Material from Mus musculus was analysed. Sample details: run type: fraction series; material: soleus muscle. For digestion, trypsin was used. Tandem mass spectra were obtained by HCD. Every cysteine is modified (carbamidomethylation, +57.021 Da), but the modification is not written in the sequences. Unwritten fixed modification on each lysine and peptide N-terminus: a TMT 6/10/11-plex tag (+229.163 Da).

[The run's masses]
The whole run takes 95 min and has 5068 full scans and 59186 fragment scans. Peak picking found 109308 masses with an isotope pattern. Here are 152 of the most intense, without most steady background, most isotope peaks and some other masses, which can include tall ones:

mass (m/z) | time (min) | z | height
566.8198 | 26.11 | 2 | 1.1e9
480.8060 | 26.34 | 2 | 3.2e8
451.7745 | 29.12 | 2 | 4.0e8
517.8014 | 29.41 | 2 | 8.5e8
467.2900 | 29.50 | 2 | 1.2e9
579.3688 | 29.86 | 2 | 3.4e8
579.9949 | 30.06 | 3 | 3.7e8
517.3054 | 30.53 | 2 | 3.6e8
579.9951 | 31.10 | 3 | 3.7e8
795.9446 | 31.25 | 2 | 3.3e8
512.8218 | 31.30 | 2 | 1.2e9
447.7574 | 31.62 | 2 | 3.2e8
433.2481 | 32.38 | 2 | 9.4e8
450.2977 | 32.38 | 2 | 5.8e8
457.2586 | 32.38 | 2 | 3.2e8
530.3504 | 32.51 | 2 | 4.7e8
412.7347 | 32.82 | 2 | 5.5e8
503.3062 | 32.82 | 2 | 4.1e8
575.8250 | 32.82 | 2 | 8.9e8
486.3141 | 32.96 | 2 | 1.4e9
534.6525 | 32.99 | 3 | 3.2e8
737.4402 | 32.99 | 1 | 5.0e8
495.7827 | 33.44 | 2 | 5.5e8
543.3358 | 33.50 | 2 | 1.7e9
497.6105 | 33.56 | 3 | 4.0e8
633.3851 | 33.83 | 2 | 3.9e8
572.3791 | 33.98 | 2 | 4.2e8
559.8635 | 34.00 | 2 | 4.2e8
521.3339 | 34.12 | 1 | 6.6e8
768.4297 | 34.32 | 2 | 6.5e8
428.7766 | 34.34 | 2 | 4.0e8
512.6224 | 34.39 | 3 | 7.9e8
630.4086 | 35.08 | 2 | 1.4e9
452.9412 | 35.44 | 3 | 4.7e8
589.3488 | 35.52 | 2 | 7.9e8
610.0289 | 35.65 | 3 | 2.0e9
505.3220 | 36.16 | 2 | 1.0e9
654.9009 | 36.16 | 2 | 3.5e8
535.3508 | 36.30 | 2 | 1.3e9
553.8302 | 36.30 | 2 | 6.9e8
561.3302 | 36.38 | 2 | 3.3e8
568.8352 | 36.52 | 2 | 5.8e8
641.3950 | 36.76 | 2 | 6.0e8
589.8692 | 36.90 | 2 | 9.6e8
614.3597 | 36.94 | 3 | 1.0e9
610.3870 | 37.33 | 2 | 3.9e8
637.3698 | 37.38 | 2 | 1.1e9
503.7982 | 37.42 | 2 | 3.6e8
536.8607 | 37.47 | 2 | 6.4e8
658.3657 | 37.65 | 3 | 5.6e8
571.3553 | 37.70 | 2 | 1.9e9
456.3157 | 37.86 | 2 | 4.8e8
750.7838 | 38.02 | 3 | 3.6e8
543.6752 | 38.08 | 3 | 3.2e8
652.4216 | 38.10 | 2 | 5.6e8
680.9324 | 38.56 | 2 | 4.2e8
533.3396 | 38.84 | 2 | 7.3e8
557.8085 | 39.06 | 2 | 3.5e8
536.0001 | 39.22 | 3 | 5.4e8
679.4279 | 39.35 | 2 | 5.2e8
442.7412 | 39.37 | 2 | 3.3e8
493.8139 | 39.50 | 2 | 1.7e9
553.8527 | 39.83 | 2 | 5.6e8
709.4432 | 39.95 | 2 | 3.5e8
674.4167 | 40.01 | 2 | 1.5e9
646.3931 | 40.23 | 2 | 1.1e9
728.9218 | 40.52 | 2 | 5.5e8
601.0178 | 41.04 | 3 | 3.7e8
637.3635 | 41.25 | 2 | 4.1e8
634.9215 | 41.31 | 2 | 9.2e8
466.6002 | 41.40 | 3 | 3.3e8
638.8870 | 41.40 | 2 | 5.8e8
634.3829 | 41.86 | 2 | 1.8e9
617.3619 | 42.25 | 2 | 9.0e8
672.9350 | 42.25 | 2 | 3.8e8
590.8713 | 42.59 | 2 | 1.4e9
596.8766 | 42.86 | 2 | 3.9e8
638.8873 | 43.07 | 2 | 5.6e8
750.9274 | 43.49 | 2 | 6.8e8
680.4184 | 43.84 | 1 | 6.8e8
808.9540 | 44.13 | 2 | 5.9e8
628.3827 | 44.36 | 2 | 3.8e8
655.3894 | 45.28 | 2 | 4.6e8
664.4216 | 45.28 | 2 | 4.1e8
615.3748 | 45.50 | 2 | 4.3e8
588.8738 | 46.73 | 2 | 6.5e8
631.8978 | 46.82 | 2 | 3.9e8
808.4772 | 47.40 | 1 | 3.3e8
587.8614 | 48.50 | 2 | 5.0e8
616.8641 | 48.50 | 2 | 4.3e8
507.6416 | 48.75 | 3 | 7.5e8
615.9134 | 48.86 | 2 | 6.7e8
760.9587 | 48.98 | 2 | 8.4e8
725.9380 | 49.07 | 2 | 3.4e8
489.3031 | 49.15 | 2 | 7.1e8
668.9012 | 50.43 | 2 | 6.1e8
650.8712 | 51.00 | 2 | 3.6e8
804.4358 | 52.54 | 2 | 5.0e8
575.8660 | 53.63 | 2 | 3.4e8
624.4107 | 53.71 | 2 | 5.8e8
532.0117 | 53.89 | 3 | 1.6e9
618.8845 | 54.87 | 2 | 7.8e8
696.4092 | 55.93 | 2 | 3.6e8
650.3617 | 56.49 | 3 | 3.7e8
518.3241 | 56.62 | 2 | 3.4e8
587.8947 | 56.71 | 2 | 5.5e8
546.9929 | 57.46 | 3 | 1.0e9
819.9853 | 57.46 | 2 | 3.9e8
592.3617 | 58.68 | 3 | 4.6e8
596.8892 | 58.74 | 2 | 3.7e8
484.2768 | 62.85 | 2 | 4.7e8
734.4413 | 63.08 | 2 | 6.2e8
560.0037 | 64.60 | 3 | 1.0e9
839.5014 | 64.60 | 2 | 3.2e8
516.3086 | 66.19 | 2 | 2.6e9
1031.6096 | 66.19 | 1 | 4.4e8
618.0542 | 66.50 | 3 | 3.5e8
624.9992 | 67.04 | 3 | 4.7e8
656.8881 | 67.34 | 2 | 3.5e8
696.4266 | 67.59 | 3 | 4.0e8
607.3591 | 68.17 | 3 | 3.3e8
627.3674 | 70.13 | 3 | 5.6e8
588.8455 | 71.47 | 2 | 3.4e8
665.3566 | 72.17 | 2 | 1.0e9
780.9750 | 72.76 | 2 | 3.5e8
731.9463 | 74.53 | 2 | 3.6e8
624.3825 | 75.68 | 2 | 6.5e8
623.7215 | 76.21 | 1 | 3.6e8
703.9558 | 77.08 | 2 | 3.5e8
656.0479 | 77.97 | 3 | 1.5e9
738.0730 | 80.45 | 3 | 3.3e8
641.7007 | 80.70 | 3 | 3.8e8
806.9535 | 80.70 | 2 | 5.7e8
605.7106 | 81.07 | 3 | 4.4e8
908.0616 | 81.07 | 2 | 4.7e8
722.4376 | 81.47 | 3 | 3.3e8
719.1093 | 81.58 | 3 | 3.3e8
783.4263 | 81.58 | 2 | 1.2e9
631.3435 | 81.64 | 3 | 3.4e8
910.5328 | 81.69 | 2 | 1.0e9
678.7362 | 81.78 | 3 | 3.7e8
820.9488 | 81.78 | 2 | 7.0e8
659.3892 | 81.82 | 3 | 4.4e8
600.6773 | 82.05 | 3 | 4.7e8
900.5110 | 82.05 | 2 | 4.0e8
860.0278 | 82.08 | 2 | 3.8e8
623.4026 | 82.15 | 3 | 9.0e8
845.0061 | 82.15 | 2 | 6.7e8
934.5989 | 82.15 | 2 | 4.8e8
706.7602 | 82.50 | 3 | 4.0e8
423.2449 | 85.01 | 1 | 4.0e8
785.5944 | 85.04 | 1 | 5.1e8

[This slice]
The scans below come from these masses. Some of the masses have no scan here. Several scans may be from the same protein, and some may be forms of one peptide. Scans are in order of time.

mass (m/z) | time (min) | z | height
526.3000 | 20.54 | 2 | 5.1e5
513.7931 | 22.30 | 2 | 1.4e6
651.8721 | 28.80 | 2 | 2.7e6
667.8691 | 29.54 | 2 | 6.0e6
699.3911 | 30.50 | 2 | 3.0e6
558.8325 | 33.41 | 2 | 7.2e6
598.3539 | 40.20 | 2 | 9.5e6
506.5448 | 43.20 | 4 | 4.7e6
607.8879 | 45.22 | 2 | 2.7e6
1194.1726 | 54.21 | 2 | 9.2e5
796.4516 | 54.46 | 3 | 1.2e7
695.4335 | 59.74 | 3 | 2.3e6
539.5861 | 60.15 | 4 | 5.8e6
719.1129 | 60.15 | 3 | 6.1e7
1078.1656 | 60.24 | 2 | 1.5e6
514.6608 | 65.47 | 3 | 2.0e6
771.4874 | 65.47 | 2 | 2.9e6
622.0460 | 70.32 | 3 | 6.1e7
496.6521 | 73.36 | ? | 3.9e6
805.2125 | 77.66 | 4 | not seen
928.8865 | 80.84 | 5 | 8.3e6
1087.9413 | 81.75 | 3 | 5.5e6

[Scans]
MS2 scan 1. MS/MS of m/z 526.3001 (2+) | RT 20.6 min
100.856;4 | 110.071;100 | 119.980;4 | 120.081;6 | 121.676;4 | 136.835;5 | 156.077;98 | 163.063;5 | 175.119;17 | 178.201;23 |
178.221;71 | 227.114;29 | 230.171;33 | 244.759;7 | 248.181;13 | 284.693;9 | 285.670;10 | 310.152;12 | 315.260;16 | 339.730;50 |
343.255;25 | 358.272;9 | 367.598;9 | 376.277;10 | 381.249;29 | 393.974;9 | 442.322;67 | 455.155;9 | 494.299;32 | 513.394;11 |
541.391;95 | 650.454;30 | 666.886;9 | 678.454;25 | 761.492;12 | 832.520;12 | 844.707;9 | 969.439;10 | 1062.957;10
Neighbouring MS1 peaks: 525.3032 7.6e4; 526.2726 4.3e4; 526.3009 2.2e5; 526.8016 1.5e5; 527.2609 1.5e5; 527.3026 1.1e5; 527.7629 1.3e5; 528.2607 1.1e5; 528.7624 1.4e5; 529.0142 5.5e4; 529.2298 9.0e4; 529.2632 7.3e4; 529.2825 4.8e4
Peak assignments: 156.077 (y1), 227.114 (y2), 343.255 (b1), 442.322 (b2), 541.391 (b3), 678.454 (b4), 339.730 (b4^2+), 310.152 (y3-CH4SO), 761.492 (b5-CH4SO), 832.520 (b6-CH4SO), 315.260 (a1), 513.394 (a3), 650.454 (a4), 494.299 (p-CH4SO^2+), 110.071 (Imm-H), 230.171 (cleaved tag)
Shortlist:
1) IVVHM[Oxidation]AH (0.99)
From: Acetyl-CoA acetyltransferase, mitochondrial (Acat1, Q8QZT1)

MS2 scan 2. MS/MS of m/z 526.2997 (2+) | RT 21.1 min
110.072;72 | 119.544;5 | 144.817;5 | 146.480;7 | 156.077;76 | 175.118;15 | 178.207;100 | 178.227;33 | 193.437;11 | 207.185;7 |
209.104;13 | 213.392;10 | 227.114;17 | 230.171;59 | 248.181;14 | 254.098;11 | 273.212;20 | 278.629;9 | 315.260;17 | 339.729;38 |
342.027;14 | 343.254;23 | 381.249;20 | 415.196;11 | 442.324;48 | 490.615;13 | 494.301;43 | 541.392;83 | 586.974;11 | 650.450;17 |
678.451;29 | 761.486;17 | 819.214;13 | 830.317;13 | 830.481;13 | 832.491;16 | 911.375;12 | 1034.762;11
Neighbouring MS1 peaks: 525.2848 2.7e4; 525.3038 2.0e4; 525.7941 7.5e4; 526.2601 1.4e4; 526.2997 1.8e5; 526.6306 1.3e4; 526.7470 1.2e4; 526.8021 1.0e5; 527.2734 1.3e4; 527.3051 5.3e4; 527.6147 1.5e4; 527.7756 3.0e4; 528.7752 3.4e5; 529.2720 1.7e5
The same precursor as scan 1 and at about the same time. Shared peaks include that scan's b1, b2, b3, b4, b4^2+, y1 and y2.
Peak assignments: 156.077 (y1), 227.114 (y2), 343.254 (b1), 442.324 (b2), 541.392 (b3), 678.451 (b4), 339.729 (b4^2+), 209.104 (y2-H2O), 761.486 (b5-CH4SO), 315.260 (a1), 494.301 (p-CH4SO^2+), 110.072 (Imm-H), 230.171 (cleaved tag)
Shortlist:
1) IVVHM[Oxidation]AH (0.99)
From: Acetyl-CoA acetyltransferase, mitochondrial (Acat1, Q8QZT1)

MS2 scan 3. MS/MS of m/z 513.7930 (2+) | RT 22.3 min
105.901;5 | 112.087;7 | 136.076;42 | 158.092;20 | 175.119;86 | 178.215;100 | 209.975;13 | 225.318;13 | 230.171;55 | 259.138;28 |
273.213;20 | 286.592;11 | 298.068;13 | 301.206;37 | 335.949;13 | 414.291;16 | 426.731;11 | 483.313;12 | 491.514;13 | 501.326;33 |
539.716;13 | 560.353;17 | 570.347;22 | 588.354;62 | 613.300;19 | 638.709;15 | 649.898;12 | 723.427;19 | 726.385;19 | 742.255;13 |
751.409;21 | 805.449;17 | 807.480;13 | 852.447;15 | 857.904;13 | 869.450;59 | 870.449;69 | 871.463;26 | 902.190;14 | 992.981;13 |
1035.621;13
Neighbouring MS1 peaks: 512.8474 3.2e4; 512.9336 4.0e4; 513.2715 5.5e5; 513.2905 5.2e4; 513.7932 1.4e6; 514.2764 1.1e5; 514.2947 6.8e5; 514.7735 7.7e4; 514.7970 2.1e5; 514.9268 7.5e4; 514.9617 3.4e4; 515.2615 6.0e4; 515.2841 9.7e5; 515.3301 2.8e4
Peak assignments: 175.119 (y1), 613.300 (y5), 726.385 (y6), 301.206 (b1), 414.291 (b2), 501.326 (b3), 588.354 (b4), 751.409 (b5), 158.092 (y1-NH3), 259.138 (y2-NH3), 483.313 (b3-H2O), 570.347 (b4-H2O), 273.213 (a1), 723.427 (a5), 112.087 (Imm-R-NH3), 136.076 (Imm-Y), 230.171 (cleaved tag)
Shortlist:
1) ALSSYTR (0.99)
From: Acetyl-CoA acetyltransferase, mitochondrial (Acat1, Q8QZT1)

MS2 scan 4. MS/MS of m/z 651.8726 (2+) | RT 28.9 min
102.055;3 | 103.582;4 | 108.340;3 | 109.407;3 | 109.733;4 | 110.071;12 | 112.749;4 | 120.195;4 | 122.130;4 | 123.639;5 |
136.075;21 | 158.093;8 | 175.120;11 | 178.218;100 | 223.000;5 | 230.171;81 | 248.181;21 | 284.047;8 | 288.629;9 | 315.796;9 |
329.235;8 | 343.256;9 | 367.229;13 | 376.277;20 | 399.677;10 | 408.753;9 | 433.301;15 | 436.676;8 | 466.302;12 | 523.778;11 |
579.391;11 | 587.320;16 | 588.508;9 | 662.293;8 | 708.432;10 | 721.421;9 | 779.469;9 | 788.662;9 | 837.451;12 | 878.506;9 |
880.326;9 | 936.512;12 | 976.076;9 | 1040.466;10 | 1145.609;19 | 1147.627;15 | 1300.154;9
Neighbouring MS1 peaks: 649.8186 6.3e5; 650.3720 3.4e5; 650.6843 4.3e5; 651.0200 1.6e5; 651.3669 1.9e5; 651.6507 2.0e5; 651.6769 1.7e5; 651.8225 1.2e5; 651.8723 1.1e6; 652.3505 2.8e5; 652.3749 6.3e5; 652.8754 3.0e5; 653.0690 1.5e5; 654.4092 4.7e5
Peak assignments: 175.120 (y1), 837.451 (y7), 936.512 (y8), 367.229 (b1), 466.302 (b2), 579.391 (b3), 708.432 (b4), 779.469 (b5), 158.093 (y1-NH3), 102.055 (Imm-E), 110.071 (Imm-H), 136.075 (Imm-Y), 230.171 (cleaved tag)
Shortlist:
1) HVIEAVYSR (0.99)
From: Protein phosphatase 1B (Ppm1b, P36993)

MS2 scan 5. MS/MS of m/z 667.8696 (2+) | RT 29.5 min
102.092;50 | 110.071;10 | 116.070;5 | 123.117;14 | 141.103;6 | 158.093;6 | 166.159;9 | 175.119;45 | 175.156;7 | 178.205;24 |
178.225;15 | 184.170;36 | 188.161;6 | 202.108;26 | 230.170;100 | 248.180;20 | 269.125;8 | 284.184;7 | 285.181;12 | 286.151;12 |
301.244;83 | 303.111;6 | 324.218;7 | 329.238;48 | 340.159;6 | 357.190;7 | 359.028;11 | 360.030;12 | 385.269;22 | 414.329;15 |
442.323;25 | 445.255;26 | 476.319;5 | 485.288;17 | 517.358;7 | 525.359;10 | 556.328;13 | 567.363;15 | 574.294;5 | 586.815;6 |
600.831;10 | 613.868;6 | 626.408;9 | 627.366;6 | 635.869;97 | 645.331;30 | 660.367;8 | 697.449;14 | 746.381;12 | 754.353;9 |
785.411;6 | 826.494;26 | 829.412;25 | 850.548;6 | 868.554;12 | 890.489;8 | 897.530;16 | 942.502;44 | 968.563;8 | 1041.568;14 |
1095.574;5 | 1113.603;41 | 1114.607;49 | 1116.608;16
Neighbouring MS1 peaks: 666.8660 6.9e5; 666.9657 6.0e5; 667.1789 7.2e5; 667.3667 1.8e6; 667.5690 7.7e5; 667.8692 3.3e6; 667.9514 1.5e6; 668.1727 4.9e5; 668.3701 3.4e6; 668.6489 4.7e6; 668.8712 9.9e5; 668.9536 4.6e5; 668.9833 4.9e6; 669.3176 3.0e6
Peak assignments: 175.119 (y1), 445.255 (y4), 574.294 (y5), 645.331 (y6), 746.381 (y7), 329.238 (b1), 442.323 (b2), 890.489 (b6), 158.093 (y1-NH3), 286.151 (y2-NH3), 357.190 (y3-NH3), 829.412 (y8-CH4SO), 942.502 (y9-CH4SO), 525.359 (b3-CH4SO), 626.408 (b4-CH4SO), 697.449 (b5-CH4SO), 826.494 (b6-CH4SO), 897.530 (b7-CH4SO), 968.563 (b8-CH4SO), 301.244 (a1), 414.329 (a2), 635.869 (p-CH4SO^2+), 230.170 (cleaved tag)
Shortlist:
1) VLM[Oxidation]TAEAAQR (0.99)
From: Acetyl-CoA acetyltransferase, mitochondrial (Acat1, Q8QZT1)

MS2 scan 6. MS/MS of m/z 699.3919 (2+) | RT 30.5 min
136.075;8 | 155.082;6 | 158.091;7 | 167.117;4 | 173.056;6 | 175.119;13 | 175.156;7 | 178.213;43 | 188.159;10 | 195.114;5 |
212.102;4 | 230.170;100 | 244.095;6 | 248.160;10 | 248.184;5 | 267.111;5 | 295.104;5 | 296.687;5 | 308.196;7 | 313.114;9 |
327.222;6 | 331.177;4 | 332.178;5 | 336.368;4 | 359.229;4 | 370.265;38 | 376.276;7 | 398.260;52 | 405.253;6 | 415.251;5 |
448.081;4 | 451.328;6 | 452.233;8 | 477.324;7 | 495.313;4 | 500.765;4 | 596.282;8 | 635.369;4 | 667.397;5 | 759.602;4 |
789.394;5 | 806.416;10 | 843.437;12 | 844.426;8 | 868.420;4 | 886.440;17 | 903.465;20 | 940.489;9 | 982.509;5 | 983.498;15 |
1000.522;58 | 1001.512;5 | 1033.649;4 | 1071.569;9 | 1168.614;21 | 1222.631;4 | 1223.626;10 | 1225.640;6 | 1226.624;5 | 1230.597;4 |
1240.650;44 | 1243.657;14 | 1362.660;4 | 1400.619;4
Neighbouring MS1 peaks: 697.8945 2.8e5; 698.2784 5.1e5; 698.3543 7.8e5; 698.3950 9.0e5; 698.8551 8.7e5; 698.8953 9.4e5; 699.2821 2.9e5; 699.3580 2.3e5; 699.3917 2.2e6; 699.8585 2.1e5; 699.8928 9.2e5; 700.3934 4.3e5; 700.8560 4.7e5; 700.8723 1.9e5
Peak assignments: 175.119 (y1), 596.282 (y6), 806.416 (y8), 903.465 (y9), 1000.522 (y10), 500.765 (y10^2+), 1071.569 (y11), 327.222 (b1), 398.260 (b2), 495.313 (b3), 158.091 (y1-NH3), 789.394 (y8-NH3), 886.440 (y9-NH3), 982.509 (y10-H2O), 983.498 (y10-NH3), 370.265 (a2), 308.196 (internal PPI), 405.253 (internal PPPI), 136.075 (Imm-Y), 230.170 (cleaved tag)
Shortlist:
1) PAPPPISGGGYR (0.99)
From: Fibrinogen beta chain (Fgb, Q8K0E8)

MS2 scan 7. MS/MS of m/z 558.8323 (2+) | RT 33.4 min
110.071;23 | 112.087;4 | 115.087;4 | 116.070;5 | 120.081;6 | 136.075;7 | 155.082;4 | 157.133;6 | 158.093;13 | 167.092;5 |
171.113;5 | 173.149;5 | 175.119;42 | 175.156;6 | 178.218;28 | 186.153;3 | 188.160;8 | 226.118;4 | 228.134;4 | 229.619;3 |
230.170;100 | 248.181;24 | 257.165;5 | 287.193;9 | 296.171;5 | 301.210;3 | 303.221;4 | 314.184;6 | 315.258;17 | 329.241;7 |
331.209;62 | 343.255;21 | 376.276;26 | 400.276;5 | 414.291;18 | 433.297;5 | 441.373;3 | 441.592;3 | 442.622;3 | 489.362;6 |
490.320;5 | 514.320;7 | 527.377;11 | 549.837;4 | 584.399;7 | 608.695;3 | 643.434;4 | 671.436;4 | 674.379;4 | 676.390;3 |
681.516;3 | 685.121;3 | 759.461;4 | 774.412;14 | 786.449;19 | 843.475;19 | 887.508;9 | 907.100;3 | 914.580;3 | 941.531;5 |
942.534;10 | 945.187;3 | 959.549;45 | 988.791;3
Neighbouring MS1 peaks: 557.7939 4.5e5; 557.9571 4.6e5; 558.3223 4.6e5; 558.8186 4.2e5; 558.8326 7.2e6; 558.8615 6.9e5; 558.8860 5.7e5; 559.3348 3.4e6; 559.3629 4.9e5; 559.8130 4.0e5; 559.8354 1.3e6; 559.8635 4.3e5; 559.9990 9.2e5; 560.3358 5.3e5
Peak assignments: 175.119 (y1), 331.209 (y3), 774.412 (y8), 343.255 (b1), 414.291 (b2), 527.377 (b3), 584.399 (b4), 671.436 (b5), 786.449 (b6), 843.475 (b7), 158.093 (y1-NH3), 257.165 (y2-NH3), 314.184 (y3-NH3), 315.258 (a1), 643.434 (a5), 112.087 (Imm-R-NH3), 230.170 (cleaved tag)
Shortlist:
1) LALGSDGVR (0.99)
From: Unconventional myosin-Ic (Myo1c, Q9WTI7)

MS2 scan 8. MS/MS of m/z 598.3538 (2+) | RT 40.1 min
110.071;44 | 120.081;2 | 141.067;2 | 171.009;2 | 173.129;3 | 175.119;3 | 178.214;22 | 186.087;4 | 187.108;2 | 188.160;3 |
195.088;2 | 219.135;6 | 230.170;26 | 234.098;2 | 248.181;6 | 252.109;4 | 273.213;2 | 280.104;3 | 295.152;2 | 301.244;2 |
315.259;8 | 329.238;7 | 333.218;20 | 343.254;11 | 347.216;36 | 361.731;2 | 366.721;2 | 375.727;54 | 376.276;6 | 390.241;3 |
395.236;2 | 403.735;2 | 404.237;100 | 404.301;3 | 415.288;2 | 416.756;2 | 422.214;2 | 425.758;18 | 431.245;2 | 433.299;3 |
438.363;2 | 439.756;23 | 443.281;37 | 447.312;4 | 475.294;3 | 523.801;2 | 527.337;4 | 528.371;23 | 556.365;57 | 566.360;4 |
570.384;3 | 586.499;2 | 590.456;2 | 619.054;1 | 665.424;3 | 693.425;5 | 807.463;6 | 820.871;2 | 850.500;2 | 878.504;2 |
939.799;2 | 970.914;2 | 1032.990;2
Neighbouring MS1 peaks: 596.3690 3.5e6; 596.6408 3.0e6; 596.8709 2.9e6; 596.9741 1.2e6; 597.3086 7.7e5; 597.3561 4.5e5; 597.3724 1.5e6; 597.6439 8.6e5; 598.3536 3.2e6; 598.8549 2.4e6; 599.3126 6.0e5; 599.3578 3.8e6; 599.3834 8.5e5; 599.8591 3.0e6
Peak assignments: 219.135 (y2), 329.238 (b1), 443.281 (b2), 556.365 (b3), 693.425 (b4), 375.727 (b5^2+), 807.463 (b6), 404.237 (b6^2+), 878.504 (b7), 439.756 (b7^2+), 366.721 (b5-H2O^2+), 395.236 (b6-H2O^2+), 431.245 (b7-NH3^2+), 523.801 (b9-H2O^2+), 301.244 (a1), 415.288 (a2), 528.371 (a3), 186.087 (internal GGA), 187.108 (internal VS), 195.088 (internal HG), 252.109 (internal HGG), 422.214 (internal NIHG), 110.071 (Imm-H), 230.170 (cleaved tag)
Shortlist:
1) VNIHGGAVSL (0.99)
From: Acetyl-CoA acetyltransferase, mitochondrial (Acat1, Q8QZT1)

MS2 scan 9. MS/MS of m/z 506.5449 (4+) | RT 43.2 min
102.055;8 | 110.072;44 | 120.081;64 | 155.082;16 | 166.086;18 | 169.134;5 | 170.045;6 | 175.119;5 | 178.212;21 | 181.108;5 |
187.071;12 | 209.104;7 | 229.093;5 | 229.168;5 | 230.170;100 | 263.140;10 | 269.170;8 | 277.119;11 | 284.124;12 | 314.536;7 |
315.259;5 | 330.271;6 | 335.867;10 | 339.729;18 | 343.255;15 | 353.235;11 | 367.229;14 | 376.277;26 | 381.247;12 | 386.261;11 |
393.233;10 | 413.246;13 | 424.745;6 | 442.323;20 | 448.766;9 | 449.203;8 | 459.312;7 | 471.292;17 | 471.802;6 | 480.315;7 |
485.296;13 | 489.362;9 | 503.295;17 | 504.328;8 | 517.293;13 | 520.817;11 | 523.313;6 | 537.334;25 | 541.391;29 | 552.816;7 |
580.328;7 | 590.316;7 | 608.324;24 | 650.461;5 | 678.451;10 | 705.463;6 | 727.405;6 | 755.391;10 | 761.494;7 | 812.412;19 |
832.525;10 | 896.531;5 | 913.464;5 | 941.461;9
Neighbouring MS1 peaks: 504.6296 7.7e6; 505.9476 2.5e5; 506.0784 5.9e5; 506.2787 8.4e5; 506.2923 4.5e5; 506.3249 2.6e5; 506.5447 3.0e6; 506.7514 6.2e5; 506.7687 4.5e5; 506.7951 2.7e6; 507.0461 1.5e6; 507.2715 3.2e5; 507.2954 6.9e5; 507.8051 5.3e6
Compared with scan 1, the neutral mass is about 971.56 Da heavier. Recurring here: that scan's b1, b2, b3, b4 and b4^2+.
Peak assignments: 166.086 (y1), 449.203 (y4), 343.255 (b1), 442.323 (b2), 541.391 (b3), 678.451 (b4), 339.729 (b4^2+), 413.246 (b5^2+), 896.531 (b6), 448.766 (b6^2+), 517.293 (b7^2+), 552.816 (b8^2+), 277.119 (y2-H2O), 832.525 (b6-CH4SO), 315.259 (a1), 284.124 (internal PGE), 102.055 (Imm-E), 110.072 (Imm-H), 120.081 (Imm-F), 230.170 (cleaved tag)
Shortlist:
1) IVVHM[Oxidation]AHALKPGEF (0.99)
From: Acetyl-CoA acetyltransferase, mitochondrial (Acat1, Q8QZT1)

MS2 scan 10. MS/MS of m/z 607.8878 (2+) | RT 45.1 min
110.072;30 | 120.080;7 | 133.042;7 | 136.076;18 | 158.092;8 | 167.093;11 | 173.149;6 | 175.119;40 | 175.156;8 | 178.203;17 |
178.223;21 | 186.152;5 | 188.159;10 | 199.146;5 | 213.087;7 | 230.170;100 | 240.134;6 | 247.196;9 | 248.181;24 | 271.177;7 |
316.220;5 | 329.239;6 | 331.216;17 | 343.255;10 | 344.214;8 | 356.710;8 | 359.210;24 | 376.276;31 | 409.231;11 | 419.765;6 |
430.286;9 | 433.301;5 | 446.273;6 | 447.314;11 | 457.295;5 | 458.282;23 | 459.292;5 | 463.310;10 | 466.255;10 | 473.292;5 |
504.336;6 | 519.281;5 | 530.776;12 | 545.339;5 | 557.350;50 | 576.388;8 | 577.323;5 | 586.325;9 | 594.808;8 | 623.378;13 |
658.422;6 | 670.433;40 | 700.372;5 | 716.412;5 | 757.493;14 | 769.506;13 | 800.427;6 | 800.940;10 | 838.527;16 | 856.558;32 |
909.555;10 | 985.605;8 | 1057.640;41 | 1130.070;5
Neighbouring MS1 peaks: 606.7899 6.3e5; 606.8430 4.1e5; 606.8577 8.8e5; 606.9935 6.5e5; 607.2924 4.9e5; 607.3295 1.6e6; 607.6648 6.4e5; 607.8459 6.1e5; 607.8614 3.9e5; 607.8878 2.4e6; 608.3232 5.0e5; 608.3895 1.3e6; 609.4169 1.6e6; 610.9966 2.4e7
Peak assignments: 175.119 (y1), 446.273 (y4), 545.339 (y5), 658.422 (y6), 757.493 (y7), 856.558 (y8), 359.210 (b1), 458.282 (b2), 557.350 (b3), 670.433 (b4), 769.506 (b5), 158.092 (y1-NH3), 271.177 (y2-NH3), 838.527 (b6-H2O), 909.555 (b7-H2O), 331.216 (a1), 430.286 (a2), 230.170 (cleaved tag)
Shortlist:
1) EVVIVSAIR (0.99)
From: Acetyl-CoA acetyltransferase, mitochondrial (Acat1, Q8QZT1)

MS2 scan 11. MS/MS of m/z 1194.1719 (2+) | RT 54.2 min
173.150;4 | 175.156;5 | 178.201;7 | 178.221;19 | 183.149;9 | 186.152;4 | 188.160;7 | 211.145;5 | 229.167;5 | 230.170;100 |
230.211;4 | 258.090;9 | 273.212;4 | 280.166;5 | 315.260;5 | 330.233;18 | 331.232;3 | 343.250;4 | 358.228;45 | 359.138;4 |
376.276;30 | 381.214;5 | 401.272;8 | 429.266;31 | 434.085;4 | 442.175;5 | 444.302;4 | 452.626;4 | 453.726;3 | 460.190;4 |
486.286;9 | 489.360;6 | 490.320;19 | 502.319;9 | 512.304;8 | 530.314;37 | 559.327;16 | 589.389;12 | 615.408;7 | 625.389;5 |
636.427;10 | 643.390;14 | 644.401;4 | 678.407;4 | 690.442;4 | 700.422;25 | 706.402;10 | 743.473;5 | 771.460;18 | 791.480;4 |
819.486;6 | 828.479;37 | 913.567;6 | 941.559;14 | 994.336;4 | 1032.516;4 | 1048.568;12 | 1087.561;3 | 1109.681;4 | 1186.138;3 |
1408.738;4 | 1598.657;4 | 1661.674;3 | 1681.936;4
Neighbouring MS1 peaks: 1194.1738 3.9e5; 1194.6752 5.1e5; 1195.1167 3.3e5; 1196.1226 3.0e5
Peak assignments: 376.276 (y1), 490.320 (y2), 589.389 (y3), 690.442 (y4), 791.480 (y5), 1048.568 (y7), 358.228 (b1), 429.266 (b2), 530.314 (b3), 643.390 (b4), 700.422 (b5), 771.460 (b6), 828.479 (b7), 941.559 (b8), 512.304 (b3-H2O), 625.389 (b4-H2O), 330.233 (a1), 401.272 (a2), 502.319 (a3), 615.408 (a4), 913.567 (a8), 183.149 (internal LP-CO), 211.145 (internal LP), 258.090 (internal PC), 359.138 (internal TPC), 460.190 (internal TPCT), 230.170 (cleaved tag)
Shortlist:
1) QATLGAGLPISTPCTTVNK (0.99)
From: Acetyl-CoA acetyltransferase, mitochondrial (Acat1, Q8QZT1)

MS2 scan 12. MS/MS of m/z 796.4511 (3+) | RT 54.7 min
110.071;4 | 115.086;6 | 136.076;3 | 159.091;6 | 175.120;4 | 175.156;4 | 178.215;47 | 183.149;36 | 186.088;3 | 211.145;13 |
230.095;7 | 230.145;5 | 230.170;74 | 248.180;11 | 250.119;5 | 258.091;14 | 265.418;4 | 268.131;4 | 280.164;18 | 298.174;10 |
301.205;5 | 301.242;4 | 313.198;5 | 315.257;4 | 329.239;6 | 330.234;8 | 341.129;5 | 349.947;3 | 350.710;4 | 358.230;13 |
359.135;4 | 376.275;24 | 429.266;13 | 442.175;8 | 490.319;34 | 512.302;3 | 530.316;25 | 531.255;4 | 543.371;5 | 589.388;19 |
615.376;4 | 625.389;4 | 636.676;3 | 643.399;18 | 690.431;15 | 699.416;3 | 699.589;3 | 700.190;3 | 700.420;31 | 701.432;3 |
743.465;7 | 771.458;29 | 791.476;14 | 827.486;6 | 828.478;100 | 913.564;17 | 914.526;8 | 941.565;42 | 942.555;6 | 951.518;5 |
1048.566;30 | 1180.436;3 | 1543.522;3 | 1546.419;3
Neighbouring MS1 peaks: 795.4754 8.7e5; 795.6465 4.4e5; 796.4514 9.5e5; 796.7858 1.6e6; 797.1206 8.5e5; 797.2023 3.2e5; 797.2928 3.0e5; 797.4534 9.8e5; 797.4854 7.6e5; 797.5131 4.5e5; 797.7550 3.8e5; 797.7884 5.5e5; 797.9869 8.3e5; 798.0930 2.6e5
Same neutral mass as scan 11, at another charge and at about the same time. Recurring here: that scan's b7, b8, y1, y2, y3, y4, y5 and y7.
Peak assignments: 376.275 (y1), 490.319 (y2), 589.388 (y3), 690.431 (y4), 791.476 (y5), 951.518 (y6), 1048.566 (y7), 358.230 (b1), 429.266 (b2), 530.316 (b3), 643.399 (b4), 700.420 (b5), 771.458 (b6), 828.478 (b7), 941.565 (b8), 512.302 (b3-H2O), 625.389 (b4-H2O), 330.234 (a1), 743.465 (a6), 913.564 (a8), 183.149 (internal LP-CO), 186.088 (internal GAG), 211.145 (internal LP), 230.095 (internal PC-CO), 258.091 (internal PC), 280.164 (internal PIS-H2O), 298.174 (internal PIS), 230.170 (cleaved tag)
Shortlist:
1) QATLGAGLPISTPCTTVNK (0.99)
From: Acetyl-CoA acetyltransferase, mitochondrial (Acat1, Q8QZT1)

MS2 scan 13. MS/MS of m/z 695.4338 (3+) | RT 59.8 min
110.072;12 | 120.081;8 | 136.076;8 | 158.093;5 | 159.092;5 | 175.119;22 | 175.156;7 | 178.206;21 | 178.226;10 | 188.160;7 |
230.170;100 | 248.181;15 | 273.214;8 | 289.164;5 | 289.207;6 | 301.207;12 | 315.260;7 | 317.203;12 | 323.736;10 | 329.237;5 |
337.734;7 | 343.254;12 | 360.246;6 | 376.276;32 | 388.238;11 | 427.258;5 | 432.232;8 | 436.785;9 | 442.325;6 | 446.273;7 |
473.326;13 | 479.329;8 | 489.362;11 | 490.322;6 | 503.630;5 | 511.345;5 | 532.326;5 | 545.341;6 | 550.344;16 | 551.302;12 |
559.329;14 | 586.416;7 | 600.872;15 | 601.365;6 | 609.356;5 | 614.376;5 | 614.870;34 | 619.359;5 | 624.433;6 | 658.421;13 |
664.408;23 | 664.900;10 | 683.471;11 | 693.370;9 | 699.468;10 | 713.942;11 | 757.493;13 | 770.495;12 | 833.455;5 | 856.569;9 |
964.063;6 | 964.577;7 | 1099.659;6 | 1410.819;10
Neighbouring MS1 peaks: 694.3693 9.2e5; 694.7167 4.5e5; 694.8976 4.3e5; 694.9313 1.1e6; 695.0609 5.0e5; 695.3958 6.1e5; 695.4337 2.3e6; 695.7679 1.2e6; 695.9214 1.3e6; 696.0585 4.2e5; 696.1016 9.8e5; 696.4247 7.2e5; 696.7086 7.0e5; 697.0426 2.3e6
Relative to scan 10, this peptide measures about 869.52 Da heavier. Recurring here: scan 10's y1, y4, y5, y6, y7 and y8.
Peak assignments: 175.119 (y1), 446.273 (y4), 545.341 (y5), 658.421 (y6), 757.493 (y7), 856.569 (y8), 1099.659 (y10), 1410.819 (y13), 317.203 (b1), 337.734 (b2^2+), 436.785 (b4^2+), 550.344 (b6^2+), 614.870 (b7^2+), 664.408 (b8^2+), 713.942 (b9^2+), 770.495 (b10^2+), 158.093 (y1-NH3), 289.207 (a1), 230.170 (cleaved tag)
Shortlist:
1) SKPTLNEVVIVSAIR (0.99)
From: Acetyl-CoA acetyltransferase, mitochondrial (Acat1, Q8QZT1)

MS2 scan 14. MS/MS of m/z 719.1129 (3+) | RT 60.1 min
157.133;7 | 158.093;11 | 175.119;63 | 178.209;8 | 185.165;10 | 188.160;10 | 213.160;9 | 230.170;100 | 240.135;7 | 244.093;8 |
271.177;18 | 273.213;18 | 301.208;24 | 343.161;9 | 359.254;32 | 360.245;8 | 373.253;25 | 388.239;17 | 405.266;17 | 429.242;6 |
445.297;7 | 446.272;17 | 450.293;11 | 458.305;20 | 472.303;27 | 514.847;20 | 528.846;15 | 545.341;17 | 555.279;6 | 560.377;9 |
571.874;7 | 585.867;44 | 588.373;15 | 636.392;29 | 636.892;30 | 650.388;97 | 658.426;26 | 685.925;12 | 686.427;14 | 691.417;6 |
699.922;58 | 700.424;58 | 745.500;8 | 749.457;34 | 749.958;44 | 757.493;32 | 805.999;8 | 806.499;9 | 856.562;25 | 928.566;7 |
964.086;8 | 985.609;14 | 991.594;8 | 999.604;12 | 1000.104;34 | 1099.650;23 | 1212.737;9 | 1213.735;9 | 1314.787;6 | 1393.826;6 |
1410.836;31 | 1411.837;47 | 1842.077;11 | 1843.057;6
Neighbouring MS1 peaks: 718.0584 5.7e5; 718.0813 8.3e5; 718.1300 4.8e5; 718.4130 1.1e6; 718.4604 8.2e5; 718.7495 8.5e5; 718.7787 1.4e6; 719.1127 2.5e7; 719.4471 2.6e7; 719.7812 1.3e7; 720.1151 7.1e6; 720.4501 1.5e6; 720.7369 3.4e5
Compared with scan 13, the neutral mass is about 71.04 Da heavier. Shared peaks include that scan's y1, y4, y5, y6, y7, y8, y10 and y13. Moved by the same mass, divided by the ion's charge: scan 13's b1 to 388.239 (b2 here), b2^2+ to 373.253 (b3^2+ here), b4^2+ to 472.303 (b5^2+ here), b6^2+ to 585.867 (b7^2+ here), b7^2+ to 650.388 (b8^2+ here).
Peak assignments: 175.119 (y1), 446.272 (y4), 545.341 (y5), 658.426 (y6), 757.493 (y7), 856.562 (y8), 985.609 (y9), 1099.650 (y10), 1212.737 (y11), 1410.836 (y13), 301.208 (b1), 388.239 (b2), 745.500 (b3), 373.253 (b3^2+), 472.303 (b5^2+), 528.846 (b6^2+), 585.867 (b7^2+), 650.388 (b8^2+), 699.922 (b9^2+), 749.457 (b10^2+), 805.999 (b11^2+), 158.093 (y1-NH3), 271.177 (y2-NH3), 429.242 (y4-NH3), 273.213 (a1), 360.245 (a2), 185.165 (internal VI-CO), 213.160 (internal VI), 244.093 (internal NE), 343.161 (internal NEV), 445.297 (internal SK), 555.279 (internal PTLNE), 230.170 (cleaved tag), 700.424 (b9^2+ isotope), 749.958 (b10^2+ isotope), 806.499 (b11^2+ isotope), 1213.735 (y11 isotope), 1411.837 (y13 isotope)
Shortlist:
1) ASKPTLNEVVIVSAIR (0.99)
From: Acetyl-CoA acetyltransferase, mitochondrial (Acat1, Q8QZT1)

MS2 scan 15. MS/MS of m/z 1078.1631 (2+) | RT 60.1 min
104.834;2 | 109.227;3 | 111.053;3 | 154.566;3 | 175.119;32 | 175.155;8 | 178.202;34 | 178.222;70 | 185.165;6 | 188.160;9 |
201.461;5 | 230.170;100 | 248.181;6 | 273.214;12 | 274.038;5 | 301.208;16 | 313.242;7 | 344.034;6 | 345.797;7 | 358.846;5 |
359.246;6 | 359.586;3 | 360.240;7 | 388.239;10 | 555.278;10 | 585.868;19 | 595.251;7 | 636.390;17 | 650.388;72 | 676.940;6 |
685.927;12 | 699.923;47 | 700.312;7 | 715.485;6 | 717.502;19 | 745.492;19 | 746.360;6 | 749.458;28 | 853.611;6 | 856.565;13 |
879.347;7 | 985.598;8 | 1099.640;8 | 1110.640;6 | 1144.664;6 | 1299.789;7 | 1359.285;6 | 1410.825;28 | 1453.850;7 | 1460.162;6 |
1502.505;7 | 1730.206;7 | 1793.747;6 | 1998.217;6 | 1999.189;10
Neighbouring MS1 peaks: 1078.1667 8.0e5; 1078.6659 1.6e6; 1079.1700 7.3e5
The same neutral mass as scan 14, in a different charge state and at about the same time. Recurring here: scan 14's b8^2+, b9^2+, b10^2+, y1, y8, y9, y10 and y13.
Peak assignments: 175.119 (y1), 359.246 (y3), 856.565 (y8), 985.598 (y9), 1099.640 (y10), 1410.825 (y13), 301.208 (b1), 388.239 (b2), 745.492 (b3), 1299.789 (b8), 650.388 (b8^2+), 699.923 (b9^2+), 749.458 (b10^2+), 273.214 (a1), 360.240 (a2), 717.502 (a3), 555.278 (internal PTLNE), 230.170 (cleaved tag)
Shortlist:
1) ASKPTLNEVVIVSAIR (0.99)
From: Acetyl-CoA acetyltransferase, mitochondrial (Acat1, Q8QZT1)

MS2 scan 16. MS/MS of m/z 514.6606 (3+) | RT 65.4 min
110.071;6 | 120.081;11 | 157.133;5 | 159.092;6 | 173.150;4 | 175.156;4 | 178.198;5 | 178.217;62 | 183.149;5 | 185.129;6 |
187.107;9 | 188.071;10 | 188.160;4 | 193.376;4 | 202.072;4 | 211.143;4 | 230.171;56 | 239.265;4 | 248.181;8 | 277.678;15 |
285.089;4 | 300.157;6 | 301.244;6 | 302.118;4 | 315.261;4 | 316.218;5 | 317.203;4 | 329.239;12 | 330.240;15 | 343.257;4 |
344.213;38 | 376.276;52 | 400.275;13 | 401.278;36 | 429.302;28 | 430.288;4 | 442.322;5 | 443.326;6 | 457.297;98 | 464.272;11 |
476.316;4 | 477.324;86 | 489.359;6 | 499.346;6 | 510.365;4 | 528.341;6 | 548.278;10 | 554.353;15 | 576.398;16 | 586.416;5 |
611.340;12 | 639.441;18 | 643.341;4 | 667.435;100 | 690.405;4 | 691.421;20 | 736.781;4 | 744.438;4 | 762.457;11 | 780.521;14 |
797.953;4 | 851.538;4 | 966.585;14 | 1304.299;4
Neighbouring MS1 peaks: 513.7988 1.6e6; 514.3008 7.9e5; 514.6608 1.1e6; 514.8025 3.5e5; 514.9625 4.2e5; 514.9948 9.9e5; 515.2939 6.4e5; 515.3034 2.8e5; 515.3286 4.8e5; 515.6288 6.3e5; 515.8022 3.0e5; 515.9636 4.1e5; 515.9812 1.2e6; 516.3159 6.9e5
Peak assignments: 376.276 (y1), 762.457 (y5), 329.239 (b1), 457.297 (b2), 554.353 (b3), 667.435 (b4), 780.521 (b5), 301.244 (a1), 429.302 (a2), 639.441 (a4), 230.171 (cleaved tag)
Shortlist:
1) VQPLLISADK (0.98)
From: PHD finger protein 21B (Phf21b, Q8C966)

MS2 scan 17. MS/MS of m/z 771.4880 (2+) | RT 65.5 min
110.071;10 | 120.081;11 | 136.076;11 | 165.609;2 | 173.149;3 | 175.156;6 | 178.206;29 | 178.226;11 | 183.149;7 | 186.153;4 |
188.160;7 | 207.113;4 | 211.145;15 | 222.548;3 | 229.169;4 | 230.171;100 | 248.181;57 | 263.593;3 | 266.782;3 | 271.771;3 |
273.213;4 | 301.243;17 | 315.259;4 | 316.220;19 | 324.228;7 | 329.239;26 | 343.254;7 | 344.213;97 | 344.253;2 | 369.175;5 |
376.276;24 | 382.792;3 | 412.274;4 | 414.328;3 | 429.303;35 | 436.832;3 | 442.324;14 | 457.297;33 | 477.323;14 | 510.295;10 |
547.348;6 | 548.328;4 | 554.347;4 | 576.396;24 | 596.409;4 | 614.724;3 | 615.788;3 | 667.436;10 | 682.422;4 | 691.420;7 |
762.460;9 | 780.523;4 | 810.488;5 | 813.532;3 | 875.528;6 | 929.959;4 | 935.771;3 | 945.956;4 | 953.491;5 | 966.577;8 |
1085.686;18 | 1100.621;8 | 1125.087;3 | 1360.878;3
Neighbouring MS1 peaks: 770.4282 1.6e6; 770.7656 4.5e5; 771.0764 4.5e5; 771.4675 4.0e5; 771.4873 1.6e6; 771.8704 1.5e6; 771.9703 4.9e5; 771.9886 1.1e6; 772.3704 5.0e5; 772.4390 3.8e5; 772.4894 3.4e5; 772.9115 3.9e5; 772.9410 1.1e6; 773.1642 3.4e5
Same neutral mass as scan 16, in a different charge state and at about the same time. The peaks in common include scan 16's b1, b2, b3, b4, b5, y1 and y5.
Peak assignments: 376.276 (y1), 762.460 (y5), 875.528 (y6), 1085.686 (y8), 329.239 (b1), 457.297 (b2), 554.347 (b3), 667.436 (b4), 780.523 (b5), 301.243 (a1), 429.303 (a2), 324.228 (internal PLL), 230.171 (cleaved tag)
Shortlist:
1) VQPLLISADK (0.99)
From: PHD finger protein 21B (Phf21b, Q8C966)

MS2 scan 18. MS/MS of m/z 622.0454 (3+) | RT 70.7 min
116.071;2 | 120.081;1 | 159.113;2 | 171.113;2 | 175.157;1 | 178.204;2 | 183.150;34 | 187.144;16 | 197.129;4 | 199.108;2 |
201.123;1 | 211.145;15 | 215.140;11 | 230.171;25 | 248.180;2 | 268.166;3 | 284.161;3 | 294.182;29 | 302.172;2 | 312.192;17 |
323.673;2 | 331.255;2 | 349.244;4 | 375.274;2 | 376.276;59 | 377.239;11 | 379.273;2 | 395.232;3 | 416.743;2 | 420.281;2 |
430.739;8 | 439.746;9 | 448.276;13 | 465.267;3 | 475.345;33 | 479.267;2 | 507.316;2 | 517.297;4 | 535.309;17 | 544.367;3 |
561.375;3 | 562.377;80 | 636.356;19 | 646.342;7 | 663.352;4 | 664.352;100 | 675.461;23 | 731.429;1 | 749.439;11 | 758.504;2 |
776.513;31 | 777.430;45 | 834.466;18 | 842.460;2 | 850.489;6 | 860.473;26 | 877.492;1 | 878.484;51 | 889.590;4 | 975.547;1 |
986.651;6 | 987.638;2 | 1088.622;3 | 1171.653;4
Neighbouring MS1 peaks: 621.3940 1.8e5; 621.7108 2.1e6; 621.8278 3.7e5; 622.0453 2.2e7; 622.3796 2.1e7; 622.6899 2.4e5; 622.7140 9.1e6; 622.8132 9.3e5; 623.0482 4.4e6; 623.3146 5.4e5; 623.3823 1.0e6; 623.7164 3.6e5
Peak assignments: 376.276 (y1), 475.345 (y2), 562.377 (y3), 675.461 (y4), 776.513 (y5), 889.590 (y6), 986.651 (y7), 377.239 (b1), 448.276 (b2), 535.309 (b3), 664.352 (b4), 777.430 (b5), 878.484 (b6), 1088.622 (b8), 544.367 (y3-H2O), 758.504 (y5-H2O), 517.297 (b3-H2O), 646.342 (b4-H2O), 860.473 (b6-H2O), 1171.653 (b9-H2O), 349.244 (a1), 420.281 (a2), 507.316 (a3), 636.356 (a4), 749.439 (a5), 850.489 (a6), 171.113 (internal TP-CO), 183.150 (internal PI-CO), 187.144 (internal IT-CO), 197.129 (internal IT-H2O), 199.108 (internal TP), 201.123 (internal IS), 211.145 (internal PI), 215.140 (internal IT), 284.161 (internal TIS-H2O), 294.182 (internal ITP-H2O), 302.172 (internal TIS), 312.192 (internal ITP), 120.081 (Imm-F), 230.171 (cleaved tag)
Shortlist:
1) FASEITPITISVK (0.99)
From: Acetyl-CoA acetyltransferase, mitochondrial (Acat1, Q8QZT1)

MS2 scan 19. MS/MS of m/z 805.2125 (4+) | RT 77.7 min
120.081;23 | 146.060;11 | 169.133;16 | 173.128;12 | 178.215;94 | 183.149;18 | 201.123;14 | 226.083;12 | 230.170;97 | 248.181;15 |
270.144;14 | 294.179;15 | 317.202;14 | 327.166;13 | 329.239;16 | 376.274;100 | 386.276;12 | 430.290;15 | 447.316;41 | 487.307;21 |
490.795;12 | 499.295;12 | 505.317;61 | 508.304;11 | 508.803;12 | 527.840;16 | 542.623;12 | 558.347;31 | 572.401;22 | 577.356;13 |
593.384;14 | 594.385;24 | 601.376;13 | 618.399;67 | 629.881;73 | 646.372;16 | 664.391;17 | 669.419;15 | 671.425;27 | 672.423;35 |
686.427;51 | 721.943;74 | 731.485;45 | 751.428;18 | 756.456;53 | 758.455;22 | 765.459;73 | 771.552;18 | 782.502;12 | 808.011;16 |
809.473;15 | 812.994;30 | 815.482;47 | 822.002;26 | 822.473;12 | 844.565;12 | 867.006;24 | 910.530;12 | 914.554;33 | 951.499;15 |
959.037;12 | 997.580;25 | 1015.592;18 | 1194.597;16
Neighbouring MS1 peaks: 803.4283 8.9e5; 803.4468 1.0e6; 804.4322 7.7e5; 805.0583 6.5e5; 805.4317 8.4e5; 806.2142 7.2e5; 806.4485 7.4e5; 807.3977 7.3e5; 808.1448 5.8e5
Peak assignments: 376.274 (y1), 505.317 (y2), 618.399 (y3), 731.485 (y4), 844.565 (y5), 771.552 (b3), 386.276 (b3^2+), 527.840 (b6^2+), 601.376 (b7^2+), 629.881 (b8^2+), 686.427 (b9^2+), 721.943 (b10^2+), 765.459 (b11^2+), 822.002 (b12^2+), 959.037 (b14^2+), 487.307 (y2-H2O), 756.456 (b11-H2O^2+), 812.994 (b12-H2O^2+), 173.128 (internal SI-CO), 201.123 (internal SI), 120.081 (Imm-F), 230.170 (cleaved tag)
Shortlist:
1) ALKPGEFGLASICNGGGGASALLIEK (0.99)
From: Acetyl-CoA acetyltransferase, mitochondrial (Acat1, Q8QZT1)

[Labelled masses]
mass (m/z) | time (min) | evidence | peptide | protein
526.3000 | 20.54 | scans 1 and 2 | IVVHM[Oxidation]AH | Acat1
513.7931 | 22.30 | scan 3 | ALSSYTR | Acat1
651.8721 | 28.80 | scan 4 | HVIEAVYSR | Ppm1b
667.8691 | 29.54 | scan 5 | VLM[Oxidation]TAEAAQR | Acat1
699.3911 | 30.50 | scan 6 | PAPPPISGGGYR | Fgb
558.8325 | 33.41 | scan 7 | LALGSDGVR | Myo1c
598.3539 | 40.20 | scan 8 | VNIHGGAVSL | Acat1
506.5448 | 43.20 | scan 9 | IVVHM[Oxidation]AHALKPGEF | Acat1
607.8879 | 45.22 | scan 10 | EVVIVSAIR | Acat1
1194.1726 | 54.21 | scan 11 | QATLGAGLPISTPCTTVNK | Acat1
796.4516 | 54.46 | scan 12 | QATLGAGLPISTPCTTVNK | Acat1
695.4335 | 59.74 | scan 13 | SKPTLNEVVIVSAIR | Acat1
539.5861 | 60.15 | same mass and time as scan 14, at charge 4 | ASKPTLNEVVIVSAIR | Acat1
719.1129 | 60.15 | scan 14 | ASKPTLNEVVIVSAIR | Acat1
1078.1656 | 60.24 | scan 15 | ASKPTLNEVVIVSAIR | Acat1
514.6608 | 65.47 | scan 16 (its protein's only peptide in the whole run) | VQPLLISADK | Phf21b (rests on one peptide)
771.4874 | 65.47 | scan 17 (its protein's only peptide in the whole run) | VQPLLISADK | Phf21b (rests on one peptide)
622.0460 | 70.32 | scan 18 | FASEITPITISVK | Acat1
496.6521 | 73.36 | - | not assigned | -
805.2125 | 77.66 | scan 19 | ALKPGEFGLASICNGGGGASALLIEK | Acat1
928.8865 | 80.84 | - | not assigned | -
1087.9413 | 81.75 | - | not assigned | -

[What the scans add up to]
- Scans 1, 2, 3, 5, 8, 9, 10, 11, 12, 13, 14, 15, 18 and 19: 11 peptides of Acetyl-CoA acetyltransferase, mitochondrial (Acat1, Q8QZT1). These scans cover residues 31-46, 103-121, 212-218, 228-240, 291-300, 371-380 and 391-423 of its 424 residues.